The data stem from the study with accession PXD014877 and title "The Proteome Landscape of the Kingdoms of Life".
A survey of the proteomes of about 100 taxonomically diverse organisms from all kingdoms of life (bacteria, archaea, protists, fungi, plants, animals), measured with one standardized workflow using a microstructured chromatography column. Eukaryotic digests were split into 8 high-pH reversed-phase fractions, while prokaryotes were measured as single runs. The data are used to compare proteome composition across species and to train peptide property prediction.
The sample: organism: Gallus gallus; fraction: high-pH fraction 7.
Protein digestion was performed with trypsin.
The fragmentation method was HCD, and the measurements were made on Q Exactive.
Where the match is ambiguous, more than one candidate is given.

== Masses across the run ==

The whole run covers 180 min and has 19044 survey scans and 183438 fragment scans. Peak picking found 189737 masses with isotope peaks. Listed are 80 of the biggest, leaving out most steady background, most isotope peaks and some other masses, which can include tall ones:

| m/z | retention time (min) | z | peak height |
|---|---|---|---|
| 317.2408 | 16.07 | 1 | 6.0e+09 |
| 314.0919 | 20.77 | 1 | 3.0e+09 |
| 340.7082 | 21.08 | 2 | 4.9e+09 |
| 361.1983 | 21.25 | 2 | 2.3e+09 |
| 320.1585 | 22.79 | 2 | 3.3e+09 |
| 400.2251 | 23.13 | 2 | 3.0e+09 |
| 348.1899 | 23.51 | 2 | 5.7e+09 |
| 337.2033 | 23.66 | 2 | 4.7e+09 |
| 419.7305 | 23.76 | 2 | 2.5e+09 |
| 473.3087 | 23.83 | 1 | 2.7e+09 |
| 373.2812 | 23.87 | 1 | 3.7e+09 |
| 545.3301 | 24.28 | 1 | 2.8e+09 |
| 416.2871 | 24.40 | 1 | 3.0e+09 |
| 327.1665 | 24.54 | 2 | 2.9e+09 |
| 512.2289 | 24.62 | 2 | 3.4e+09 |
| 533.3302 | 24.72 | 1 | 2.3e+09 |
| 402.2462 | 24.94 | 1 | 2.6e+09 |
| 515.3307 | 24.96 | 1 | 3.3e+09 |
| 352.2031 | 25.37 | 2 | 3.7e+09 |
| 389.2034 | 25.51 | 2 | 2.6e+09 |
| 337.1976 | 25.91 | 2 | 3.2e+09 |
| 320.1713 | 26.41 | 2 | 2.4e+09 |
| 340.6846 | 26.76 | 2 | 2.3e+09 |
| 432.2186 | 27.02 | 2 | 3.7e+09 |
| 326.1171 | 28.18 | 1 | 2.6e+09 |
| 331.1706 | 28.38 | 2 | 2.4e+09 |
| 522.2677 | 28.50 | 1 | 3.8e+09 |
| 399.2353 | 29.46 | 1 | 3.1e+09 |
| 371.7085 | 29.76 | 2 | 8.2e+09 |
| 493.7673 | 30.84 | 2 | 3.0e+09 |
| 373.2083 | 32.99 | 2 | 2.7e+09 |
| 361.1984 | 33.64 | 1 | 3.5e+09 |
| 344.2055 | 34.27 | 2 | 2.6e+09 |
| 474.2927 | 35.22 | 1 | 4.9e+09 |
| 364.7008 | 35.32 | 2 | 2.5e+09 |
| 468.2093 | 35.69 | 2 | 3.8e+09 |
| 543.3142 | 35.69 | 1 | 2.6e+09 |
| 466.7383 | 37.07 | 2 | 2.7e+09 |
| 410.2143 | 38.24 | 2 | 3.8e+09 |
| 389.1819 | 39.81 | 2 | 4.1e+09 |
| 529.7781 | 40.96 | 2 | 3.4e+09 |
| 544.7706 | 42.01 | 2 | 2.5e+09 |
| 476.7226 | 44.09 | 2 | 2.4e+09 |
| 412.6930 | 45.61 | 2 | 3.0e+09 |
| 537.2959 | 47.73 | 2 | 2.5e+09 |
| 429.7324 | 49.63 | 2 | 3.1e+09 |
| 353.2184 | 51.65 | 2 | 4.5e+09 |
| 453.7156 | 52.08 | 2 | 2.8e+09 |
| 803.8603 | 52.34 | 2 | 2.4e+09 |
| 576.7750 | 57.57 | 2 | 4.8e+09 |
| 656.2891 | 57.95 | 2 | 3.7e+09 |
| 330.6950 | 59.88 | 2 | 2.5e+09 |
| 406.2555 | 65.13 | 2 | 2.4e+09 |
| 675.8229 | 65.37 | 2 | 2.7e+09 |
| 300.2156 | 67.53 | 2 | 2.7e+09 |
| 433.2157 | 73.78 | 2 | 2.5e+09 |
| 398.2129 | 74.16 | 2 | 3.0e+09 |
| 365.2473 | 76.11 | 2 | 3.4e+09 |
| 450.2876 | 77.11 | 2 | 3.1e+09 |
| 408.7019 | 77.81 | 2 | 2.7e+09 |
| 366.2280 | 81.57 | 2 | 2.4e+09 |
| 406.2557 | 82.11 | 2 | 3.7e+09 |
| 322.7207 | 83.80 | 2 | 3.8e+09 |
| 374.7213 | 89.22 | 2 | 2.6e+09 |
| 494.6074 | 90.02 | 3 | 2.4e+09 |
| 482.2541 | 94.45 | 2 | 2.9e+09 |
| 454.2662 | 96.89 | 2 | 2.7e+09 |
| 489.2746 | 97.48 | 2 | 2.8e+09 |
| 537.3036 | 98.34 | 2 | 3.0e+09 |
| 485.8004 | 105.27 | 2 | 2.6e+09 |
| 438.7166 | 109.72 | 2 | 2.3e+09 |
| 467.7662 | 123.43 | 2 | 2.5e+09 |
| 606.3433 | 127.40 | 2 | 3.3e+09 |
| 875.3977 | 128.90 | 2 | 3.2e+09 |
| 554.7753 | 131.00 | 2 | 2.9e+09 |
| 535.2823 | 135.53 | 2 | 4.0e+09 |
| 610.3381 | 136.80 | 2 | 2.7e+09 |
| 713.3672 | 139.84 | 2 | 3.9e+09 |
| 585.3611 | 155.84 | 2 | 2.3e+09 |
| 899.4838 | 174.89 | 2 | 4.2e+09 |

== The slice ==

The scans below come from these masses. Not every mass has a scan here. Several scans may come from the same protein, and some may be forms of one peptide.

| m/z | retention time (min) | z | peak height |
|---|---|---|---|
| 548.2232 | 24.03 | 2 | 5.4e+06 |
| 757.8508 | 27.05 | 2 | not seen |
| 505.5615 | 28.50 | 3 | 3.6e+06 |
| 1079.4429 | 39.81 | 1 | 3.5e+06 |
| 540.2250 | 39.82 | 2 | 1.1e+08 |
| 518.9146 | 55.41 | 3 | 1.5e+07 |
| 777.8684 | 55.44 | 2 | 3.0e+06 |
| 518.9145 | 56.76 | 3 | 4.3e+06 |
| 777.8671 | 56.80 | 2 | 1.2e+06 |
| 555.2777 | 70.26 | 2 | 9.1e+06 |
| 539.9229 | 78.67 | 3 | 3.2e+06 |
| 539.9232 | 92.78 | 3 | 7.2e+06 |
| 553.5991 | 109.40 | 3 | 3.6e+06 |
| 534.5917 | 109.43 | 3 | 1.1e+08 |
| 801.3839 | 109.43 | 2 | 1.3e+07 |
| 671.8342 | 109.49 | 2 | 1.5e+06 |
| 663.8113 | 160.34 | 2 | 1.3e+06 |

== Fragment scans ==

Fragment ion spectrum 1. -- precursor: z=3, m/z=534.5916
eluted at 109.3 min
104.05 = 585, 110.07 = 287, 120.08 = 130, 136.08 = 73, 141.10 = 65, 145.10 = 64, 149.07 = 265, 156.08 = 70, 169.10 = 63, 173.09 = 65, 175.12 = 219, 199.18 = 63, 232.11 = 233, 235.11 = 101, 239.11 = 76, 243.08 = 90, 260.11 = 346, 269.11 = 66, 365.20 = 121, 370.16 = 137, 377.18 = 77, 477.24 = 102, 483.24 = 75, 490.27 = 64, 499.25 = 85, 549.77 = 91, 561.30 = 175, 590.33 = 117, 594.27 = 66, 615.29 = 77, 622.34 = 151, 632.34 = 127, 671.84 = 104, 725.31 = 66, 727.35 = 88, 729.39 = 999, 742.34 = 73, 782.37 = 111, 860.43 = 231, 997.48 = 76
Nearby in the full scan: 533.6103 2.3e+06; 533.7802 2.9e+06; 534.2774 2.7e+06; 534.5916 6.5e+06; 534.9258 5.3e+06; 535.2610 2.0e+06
Fragment ions:
175.12	y1
377.18	y3
490.27	y4
561.30	y5
632.34	y6
729.39	y7
365.20	y7++
860.43	y8
997.48	y9
499.25	y9++
549.77	y10++
615.29	y11++
671.84	y12++
260.11	b2
742.34	b6
727.35	y13-NH3++
243.08	b2-NH3
725.31	b6-NH3
232.11	a2
141.10	int PA-CO
169.10	int PA
239.11	int TH
269.11	int HM
370.16	int MTH
483.24	int IMTH
104.05	imm M
110.07	imm H
Ranked matches:
- MQIMTHMPAAISDR [0.99]

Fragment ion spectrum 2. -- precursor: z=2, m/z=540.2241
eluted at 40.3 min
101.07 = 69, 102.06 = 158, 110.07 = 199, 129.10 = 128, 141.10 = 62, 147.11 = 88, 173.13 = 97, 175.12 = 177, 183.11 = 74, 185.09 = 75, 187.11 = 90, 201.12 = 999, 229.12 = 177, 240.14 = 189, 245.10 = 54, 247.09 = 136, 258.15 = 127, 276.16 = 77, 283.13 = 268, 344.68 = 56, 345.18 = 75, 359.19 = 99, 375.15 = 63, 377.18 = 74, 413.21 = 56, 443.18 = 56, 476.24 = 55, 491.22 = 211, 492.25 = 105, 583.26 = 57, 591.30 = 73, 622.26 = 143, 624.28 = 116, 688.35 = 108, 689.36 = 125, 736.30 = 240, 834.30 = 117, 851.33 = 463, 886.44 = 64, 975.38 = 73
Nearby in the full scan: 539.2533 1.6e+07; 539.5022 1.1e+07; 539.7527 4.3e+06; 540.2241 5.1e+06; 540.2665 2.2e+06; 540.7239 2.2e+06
Fragment ions:
175.12	y1
377.18	y3
491.22	y4
622.26	y5
736.30	y6
851.33	y7
229.12	b2
834.30	y7-NH3
201.12	a2
Ranked matches:
- DLDNMNSDR [0.99]

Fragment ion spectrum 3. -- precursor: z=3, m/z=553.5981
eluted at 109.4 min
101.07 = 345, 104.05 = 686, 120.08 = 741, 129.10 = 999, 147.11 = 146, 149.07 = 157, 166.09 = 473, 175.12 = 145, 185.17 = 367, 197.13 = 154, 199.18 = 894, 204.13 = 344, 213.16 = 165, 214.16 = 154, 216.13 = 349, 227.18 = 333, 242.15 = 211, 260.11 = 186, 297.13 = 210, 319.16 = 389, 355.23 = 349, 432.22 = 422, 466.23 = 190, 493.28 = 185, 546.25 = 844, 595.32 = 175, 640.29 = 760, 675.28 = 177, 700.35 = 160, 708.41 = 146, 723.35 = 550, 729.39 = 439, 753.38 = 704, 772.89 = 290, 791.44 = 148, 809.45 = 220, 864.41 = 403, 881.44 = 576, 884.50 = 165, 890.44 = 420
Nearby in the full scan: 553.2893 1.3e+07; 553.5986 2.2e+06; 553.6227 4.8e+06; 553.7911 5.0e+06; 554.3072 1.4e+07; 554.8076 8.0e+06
Fragment ions:
175.12	y1
729.39	y7
700.35	y12++
260.11	b2
101.07	imm Q
104.05	imm M
Ranked matches:
- MQIMTH(cam)MPAAISDR [0.30]
- something unlisted [0.70]

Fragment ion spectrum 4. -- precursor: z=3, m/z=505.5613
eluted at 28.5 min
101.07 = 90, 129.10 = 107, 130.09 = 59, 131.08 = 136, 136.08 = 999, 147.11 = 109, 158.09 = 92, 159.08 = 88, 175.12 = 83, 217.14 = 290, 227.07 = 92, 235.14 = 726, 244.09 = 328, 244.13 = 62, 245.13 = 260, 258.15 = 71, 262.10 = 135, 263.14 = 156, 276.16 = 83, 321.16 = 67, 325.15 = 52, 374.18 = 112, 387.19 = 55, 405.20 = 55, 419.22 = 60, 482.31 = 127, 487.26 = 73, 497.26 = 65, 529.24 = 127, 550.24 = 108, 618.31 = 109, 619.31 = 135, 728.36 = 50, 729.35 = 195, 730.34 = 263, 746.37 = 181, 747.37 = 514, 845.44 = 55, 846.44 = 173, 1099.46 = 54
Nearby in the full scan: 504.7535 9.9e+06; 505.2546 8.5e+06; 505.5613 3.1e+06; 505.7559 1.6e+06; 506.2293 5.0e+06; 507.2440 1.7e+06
Fragment ions:
147.11	y1
131.08	y2++
1099.46	y10
550.24	y10++
159.08	b2
129.10	y1-H2O
130.09	y1-NH3
244.13	y2-NH3
Ranked matches:
- SAGSIPGEHSTDN(deam)NK [0.45]
- SAGSIPGEHSTDNN(deam)K [0.20]
- something unlisted [0.35]
The doubt is over which residue is modified.

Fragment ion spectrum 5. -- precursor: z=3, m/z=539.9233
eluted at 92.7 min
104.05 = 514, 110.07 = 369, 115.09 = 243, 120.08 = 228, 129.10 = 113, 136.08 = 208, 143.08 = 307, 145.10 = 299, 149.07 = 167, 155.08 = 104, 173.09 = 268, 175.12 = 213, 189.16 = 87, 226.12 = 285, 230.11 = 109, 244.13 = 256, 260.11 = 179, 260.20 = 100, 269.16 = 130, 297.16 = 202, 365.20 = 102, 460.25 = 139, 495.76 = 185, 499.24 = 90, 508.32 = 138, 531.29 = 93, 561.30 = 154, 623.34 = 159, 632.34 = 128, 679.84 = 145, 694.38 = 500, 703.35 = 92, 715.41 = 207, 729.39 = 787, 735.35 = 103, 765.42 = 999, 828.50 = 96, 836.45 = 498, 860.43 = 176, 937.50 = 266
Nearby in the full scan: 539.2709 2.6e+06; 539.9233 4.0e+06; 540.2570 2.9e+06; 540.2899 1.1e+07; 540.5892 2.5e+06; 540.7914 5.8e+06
Relative to scan 1, the neutral mass is about 16.00 Da heavier. Shared peaks include that scan's b2, y1, y5, y6, y7, y7++, y8 and y9++. Shifted by that mass, divided by the ion's charge: that scan's y12++ to 679.84.
Fragment ions:
175.12	y1
561.30	y5
632.34	y6
729.39	y7
365.20	y7++
860.43	y8
499.24	y9++
679.84	y12++
260.11	b2
735.35	y13-NH3++
104.05	imm M
110.07	imm H
Ranked matches:
- MQIM(ox)THMPAAISDR [0.98]

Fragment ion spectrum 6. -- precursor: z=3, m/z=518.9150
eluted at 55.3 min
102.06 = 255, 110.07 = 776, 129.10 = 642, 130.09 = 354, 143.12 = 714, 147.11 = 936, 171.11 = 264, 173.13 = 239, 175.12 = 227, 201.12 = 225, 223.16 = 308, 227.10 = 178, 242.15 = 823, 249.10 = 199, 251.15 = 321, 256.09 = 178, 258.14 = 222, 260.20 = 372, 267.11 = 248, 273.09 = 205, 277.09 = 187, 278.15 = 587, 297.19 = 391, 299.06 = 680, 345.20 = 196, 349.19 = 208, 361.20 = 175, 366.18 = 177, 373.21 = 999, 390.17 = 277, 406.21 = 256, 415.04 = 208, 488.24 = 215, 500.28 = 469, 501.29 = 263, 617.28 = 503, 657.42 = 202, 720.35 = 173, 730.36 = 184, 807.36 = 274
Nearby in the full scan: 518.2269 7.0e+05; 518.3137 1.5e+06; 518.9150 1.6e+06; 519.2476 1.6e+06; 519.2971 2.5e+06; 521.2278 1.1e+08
Fragment ions:
147.11	y1
373.21	y3
488.24	y4
617.28	y5
730.36	y6
171.11	b2
129.10	y1-H2O
130.09	y1-NH3
258.14	y2-H2O
807.36	b8-H2O
143.12	a2
366.18	int VEH
102.06	imm E
110.07	imm H
Ranked matches:
- AVEHVN(deam)SSLEDPEK [0.80]
- something unlisted [0.20]

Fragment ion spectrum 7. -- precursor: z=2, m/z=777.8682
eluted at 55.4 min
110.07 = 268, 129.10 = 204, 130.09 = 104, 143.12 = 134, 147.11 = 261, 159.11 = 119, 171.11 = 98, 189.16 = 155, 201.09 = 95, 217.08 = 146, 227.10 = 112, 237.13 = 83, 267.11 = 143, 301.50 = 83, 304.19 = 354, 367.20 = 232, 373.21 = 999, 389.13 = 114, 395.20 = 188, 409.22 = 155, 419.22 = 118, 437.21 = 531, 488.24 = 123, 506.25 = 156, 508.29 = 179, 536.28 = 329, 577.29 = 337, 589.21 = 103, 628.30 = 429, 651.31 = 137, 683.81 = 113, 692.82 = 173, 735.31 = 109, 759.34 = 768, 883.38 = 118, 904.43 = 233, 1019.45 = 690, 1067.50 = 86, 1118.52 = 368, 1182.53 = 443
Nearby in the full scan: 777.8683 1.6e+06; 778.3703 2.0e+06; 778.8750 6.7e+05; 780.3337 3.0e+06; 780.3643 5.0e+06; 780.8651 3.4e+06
Fragment ions:
147.11	y1
373.21	y3
488.24	y4
904.43	y8
1019.45	y9
1118.52	y10
628.30	y11++
692.82	y12++
171.11	b2
437.21	b4
536.28	b5
651.31	b6
1067.50	b10
1182.53	b11
129.10	y1-H2O
130.09	y1-NH3
683.81	y12-H2O++
143.12	a2
409.22	a4
508.29	a5
227.10	int PE
237.13	int HV
267.11	int EH
110.07	imm H
Ranked matches:
- AVEHVN(deam)SSLEDPEK [0.99]

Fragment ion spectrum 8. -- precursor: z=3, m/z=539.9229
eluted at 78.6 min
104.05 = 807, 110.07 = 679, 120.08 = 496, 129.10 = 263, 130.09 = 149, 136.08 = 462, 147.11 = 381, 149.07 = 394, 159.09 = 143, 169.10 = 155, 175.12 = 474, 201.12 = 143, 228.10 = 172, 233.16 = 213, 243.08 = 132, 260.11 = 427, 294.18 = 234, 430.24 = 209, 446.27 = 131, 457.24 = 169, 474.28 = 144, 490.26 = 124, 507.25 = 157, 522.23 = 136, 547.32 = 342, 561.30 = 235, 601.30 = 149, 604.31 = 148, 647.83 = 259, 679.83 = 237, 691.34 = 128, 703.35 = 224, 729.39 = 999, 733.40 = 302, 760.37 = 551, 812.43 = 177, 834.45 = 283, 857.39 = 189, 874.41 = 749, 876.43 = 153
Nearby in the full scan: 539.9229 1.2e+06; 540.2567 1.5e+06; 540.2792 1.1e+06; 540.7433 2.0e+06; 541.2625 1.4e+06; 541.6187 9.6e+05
The same precursor as scan 5, but 14 min earlier. A modification may sit on another residue here, which would move the fragments between the two sites. Recurring here: scan 5's b2, y1, y5, y7 and y12++.
Fragment ions:
175.12	y1
490.26	y4
561.30	y5
729.39	y7
876.43	y8
507.25	y9++
679.83	y12++
260.11	b2
812.43	y8-CH4SO
647.83	y12-CH4SO++
243.08	b2-NH3
104.05	imm M
110.07	imm H
Ranked matches:
- MQIMTHM(ox)PAAISDR [0.98]

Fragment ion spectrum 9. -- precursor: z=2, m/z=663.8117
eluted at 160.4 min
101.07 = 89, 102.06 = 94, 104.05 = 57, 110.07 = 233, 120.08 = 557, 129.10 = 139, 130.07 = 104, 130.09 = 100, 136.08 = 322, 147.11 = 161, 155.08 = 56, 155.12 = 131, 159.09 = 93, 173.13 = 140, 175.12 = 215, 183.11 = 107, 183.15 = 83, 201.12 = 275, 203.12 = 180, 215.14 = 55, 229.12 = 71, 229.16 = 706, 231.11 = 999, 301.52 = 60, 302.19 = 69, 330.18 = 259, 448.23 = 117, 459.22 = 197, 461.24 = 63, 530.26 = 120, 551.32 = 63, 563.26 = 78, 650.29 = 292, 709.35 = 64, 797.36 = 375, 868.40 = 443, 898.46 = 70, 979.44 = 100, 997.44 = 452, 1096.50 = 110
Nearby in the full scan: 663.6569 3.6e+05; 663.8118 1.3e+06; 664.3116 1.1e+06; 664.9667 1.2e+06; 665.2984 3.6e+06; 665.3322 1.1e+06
Fragment ions:
175.12	y1
448.23	y3
563.26	y4
650.29	y5
797.36	y6
868.40	y7
997.44	y8
1096.50	y9
231.11	b2
330.18	b3
459.22	b4
530.26	b5
979.44	y8-H2O
203.12	a2
302.19	a3
201.12	int VE-CO
229.12	int VE
102.06	imm E
120.08	imm F
Ranked matches:
- (+26)-FGVEAFSDC(cam)LR [0.90]

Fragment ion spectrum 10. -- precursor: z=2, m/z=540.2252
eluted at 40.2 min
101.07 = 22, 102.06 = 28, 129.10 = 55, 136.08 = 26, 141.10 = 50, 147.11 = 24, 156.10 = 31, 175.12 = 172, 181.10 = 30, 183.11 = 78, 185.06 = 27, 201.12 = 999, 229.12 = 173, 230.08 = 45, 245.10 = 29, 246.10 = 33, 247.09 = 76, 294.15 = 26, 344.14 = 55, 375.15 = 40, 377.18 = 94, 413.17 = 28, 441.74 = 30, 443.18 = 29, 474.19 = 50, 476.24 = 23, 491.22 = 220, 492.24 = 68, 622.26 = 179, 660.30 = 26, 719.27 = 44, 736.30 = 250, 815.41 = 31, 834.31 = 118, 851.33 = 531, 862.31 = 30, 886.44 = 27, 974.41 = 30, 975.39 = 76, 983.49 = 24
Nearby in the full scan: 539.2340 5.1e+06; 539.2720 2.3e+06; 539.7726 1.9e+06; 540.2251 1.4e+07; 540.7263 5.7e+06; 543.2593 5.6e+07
The same precursor as scan 2 and at about the same time. The peaks in common include scan 2's b2, y1, y3, y4, y5, y6 and y7.
Fragment ions:
175.12	y1
377.18	y3
491.22	y4
622.26	y5
736.30	y6
851.33	y7
229.12	b2
344.14	b3
719.27	y6-NH3
834.31	y7-NH3
201.12	a2
230.08	int DN
Ranked matches:
- DLDNMNSDR [0.99]

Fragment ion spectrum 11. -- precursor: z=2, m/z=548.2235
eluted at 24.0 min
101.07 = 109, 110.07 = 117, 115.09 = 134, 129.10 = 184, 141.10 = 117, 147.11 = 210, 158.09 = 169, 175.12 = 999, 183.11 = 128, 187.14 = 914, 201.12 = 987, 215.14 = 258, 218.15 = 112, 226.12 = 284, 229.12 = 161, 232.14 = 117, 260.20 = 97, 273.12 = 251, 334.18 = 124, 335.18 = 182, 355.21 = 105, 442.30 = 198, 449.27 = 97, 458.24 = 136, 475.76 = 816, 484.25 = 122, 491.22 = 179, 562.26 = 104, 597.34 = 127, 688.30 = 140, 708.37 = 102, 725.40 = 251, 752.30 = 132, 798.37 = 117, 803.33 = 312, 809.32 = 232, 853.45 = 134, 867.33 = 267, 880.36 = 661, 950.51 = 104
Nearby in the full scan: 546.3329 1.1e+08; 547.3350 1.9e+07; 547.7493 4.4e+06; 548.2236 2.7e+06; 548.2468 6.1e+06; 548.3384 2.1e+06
Against scan 10, this peptide measures about 16.00 Da heavier. Shared peaks include scan 10's b2, y1 and y4. Moved by the same mass: that scan's y6 to 752.30, y7 to 867.33.
Fragment ions:
175.12	y1
491.22	y4
752.30	y6
867.33	y7
229.12	b2
158.09	y1-NH3
273.12	y2-NH3
688.30	y6-CH4SO
803.33	y7-CH4SO
201.12	a2
Ranked matches:
- DLDNM(ox)NSDR [0.99]
Likely interfering peptide: GSPQQIEHAK (2+), giving y1 147.11, y2 218.15, y3 355.21, y4 484.25, y5 597.34, y6 725.40, y7 853.45, y8 950.51

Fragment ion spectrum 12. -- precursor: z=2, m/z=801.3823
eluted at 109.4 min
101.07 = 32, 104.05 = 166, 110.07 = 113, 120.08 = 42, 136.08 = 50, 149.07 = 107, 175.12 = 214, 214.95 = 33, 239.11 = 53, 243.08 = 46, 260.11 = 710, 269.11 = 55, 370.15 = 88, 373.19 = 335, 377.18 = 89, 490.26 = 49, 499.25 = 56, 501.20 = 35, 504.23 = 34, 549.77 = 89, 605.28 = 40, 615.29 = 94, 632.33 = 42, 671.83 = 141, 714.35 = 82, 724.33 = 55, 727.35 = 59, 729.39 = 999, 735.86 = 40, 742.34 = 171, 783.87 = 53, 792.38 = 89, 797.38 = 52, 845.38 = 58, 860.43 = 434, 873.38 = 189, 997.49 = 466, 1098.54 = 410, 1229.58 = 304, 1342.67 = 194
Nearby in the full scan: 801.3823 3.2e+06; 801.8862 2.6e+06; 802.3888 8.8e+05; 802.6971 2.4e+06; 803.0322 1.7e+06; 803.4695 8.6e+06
Same neutral mass as scan 1, in a different charge state and at about the same time. Shared peaks include scan 1's y6, y7, y8, y9, y9++, y10++, y11++ and y12++.
Fragment ions:
175.12	y1
377.18	y3
490.26	y4
632.33	y6
729.39	y7
860.43	y8
997.49	y9
499.25	y9++
1098.54	y10
549.77	y10++
1229.58	y11
615.29	y11++
1342.67	y12
671.83	y12++
735.86	y13++
260.11	b2
373.19	b3
504.23	b4
605.28	b5
742.34	b6
873.38	b7
727.35	y13-NH3++
243.08	b2-NH3
724.33	b6-H2O
714.35	a6
792.38	p-H2O++
239.11	int TH
269.11	int HM
370.15	int MTH
501.20	int MTHM
101.07	imm Q
104.05	imm M
110.07	imm H
Ranked matches:
- MQIMTHMPAAISDR [0.99]

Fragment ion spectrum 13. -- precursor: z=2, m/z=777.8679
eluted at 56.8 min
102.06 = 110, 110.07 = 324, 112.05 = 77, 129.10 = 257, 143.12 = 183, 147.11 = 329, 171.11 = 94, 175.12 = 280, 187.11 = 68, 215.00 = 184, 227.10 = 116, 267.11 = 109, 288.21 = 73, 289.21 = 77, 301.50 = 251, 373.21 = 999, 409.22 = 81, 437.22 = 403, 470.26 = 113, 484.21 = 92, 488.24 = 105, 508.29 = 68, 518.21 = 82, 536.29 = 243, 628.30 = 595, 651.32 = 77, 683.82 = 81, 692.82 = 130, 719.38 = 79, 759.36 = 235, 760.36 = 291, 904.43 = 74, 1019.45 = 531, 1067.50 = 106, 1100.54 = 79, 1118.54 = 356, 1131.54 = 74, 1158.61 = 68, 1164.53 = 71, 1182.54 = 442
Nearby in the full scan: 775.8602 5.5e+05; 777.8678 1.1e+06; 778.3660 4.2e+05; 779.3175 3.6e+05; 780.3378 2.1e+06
Same precursor as scan 7. The peaks in common include scan 7's y1, y3, y4, y8, y9, y10, y11++ and y12++.
Fragment ions:
147.11	y1
373.21	y3
488.24	y4
904.43	y8
1019.45	y9
1118.54	y10
628.30	y11++
692.82	y12++
171.11	b2
437.22	b4
536.29	b5
651.32	b6
1067.50	b10
1182.54	b11
129.10	y1-H2O
683.82	y12-H2O++
1164.53	b11-H2O
143.12	a2
409.22	a4
508.29	a5
227.10	int PE
267.11	int EH
102.06	imm E
110.07	imm H
Ranked matches:
- AVEHVN(deam)SSLEDPEK [0.99]

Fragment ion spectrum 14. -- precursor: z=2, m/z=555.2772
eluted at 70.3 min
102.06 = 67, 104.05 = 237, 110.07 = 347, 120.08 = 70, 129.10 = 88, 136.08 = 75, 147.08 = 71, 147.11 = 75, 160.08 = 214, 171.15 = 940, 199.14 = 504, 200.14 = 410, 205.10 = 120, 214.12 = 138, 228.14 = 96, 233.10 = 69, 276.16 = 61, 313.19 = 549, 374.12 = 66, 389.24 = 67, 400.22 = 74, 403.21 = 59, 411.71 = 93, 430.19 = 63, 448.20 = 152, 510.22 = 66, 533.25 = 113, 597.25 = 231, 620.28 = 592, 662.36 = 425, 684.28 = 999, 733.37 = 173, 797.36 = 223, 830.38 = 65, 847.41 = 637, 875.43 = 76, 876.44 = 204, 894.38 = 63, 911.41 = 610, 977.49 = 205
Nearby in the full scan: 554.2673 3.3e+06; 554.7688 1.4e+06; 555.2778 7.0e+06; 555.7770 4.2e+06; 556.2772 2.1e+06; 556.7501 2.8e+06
Fragment ions:
510.22	y4
597.25	y5
684.28	y6
797.36	y7
911.41	y8
199.14	b2
313.19	b3
533.25	y5-CH4SO
620.28	y6-CH4SO
733.37	y7-CH4SO
847.41	y8-CH4SO
894.38	y8-NH3
171.15	a2
200.14	int NI-CO
214.12	int VN
228.14	int NI
104.05	imm M
Ranked matches:
- VVNISSMM(ox)GR [0.55]
- VVNISSM(ox)MGR [0.40]
The doubt is over which residue is modified.

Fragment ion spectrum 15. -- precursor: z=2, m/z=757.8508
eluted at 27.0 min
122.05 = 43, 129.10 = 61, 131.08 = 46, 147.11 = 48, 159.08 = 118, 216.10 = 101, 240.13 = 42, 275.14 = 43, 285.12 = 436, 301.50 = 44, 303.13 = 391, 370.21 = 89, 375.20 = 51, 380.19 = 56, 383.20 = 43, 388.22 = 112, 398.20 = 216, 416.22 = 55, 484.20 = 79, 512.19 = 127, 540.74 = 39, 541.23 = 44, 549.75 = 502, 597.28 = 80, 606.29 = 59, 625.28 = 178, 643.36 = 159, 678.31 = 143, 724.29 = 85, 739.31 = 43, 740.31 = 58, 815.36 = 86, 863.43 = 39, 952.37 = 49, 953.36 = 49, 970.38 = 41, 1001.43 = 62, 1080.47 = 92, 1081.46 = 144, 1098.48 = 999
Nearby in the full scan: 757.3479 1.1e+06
Fragment ions:
147.11	y1
375.20	y3
678.31	y6
815.36	y7
1001.43	y9
1098.48	y10
549.75	y10++
606.29	y11++
159.08	b2
216.10	b3
303.13	b4
416.22	b5
129.10	y1-H2O
1080.47	y10-H2O
1081.46	y10-NH3
540.74	y10-H2O++
541.23	y10-NH3++
597.28	y11-H2O++
285.12	b4-H2O
398.20	b5-H2O
131.08	a2
275.14	a4
388.22	a5
Ranked matches:
- SAGSIPGEHSTDNNK picked at isotope +1 [0.99]

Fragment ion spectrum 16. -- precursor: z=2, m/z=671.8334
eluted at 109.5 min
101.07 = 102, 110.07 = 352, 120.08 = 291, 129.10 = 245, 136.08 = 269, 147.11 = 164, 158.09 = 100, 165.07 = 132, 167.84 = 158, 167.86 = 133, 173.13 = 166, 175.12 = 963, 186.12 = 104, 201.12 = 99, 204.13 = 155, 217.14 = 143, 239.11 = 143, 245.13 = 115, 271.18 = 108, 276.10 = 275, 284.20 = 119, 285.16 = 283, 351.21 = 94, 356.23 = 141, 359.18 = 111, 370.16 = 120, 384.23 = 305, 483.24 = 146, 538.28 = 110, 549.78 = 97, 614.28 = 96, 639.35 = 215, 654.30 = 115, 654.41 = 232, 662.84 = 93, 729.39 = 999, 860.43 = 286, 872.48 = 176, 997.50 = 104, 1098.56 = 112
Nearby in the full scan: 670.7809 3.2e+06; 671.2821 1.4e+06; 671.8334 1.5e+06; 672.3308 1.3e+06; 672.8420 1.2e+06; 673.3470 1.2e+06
Relative to scan 12, this peptide measures about 259.10 Da lighter. The peaks in common include that scan's y1, y7, y8, y9, y10 and y10++. Moved by the same mass: scan 12's b4 to 245.13 (b2 here), b6 to 483.24 (b4 here), b7 to 614.28 (b5 here).
Fragment ions:
175.12	y1
729.39	y7
860.43	y8
997.50	y9
1098.56	y10
549.78	y10++
245.13	b2
483.24	b4
614.28	b5
158.09	y1-NH3
217.14	a2
662.84	p-H2O++
173.13	int IS-CO
201.12	int IS
239.11	int TH
370.16	int MTH
110.07	imm H
Ranked matches:
- IMTHMPAAISDR [0.90]

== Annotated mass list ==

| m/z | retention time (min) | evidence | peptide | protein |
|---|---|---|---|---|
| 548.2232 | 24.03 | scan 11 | DLDNM(ox)NSDR | BDH1 |
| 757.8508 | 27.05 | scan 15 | SAGSIPGEHSTDNNK picked at isotope +1 | REL |
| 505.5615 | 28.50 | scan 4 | SAGSIPGEHSTDN(deam)NK (only a guess) | REL, if the peptide is right |
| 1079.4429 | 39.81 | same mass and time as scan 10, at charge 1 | DLDNMNSDR | BDH1 |
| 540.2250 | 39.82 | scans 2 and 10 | DLDNMNSDR | BDH1 |
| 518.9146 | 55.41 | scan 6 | AVEHVN(deam)SSLEDPEK (uncertain) | BDH1, if the peptide is right |
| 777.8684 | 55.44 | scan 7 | AVEHVN(deam)SSLEDPEK | BDH1 |
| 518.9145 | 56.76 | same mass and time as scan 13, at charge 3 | AVEHVN(deam)SSLEDPEK | BDH1 |
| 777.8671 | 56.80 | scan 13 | AVEHVN(deam)SSLEDPEK | BDH1 |
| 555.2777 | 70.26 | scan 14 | VVNISSMM(ox)GR (site uncertain) | BDH1 |
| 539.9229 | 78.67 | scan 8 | MQIMTHM(ox)PAAISDR | BDH1 |
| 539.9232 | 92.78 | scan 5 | MQIM(ox)THMPAAISDR | BDH1 |
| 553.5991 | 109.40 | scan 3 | MQIMTH(cam)MPAAISDR (only a guess) | BDH1, if the peptide is right |
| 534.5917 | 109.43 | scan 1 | MQIMTHMPAAISDR | BDH1 |
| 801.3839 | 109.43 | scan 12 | MQIMTHMPAAISDR | BDH1 |
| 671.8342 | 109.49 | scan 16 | IMTHMPAAISDR | BDH1 |
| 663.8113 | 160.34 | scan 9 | (+26)-FGVEAFSDC(cam)LR | BDH1 |

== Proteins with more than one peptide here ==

- Scans 1, 2, 5, 7, 8, 9, 10, 11, 12, 13, 14 and 16: 6 peptides of D-beta-hydroxybutyrate dehydrogenase, mitochondrial (BDH1, Q5ZJZ5). These scans cover residues 94-102, 119-132, 186-195, 209-219 and 322-335 of its 339 residues. Scans 3 and 6 may belong here too.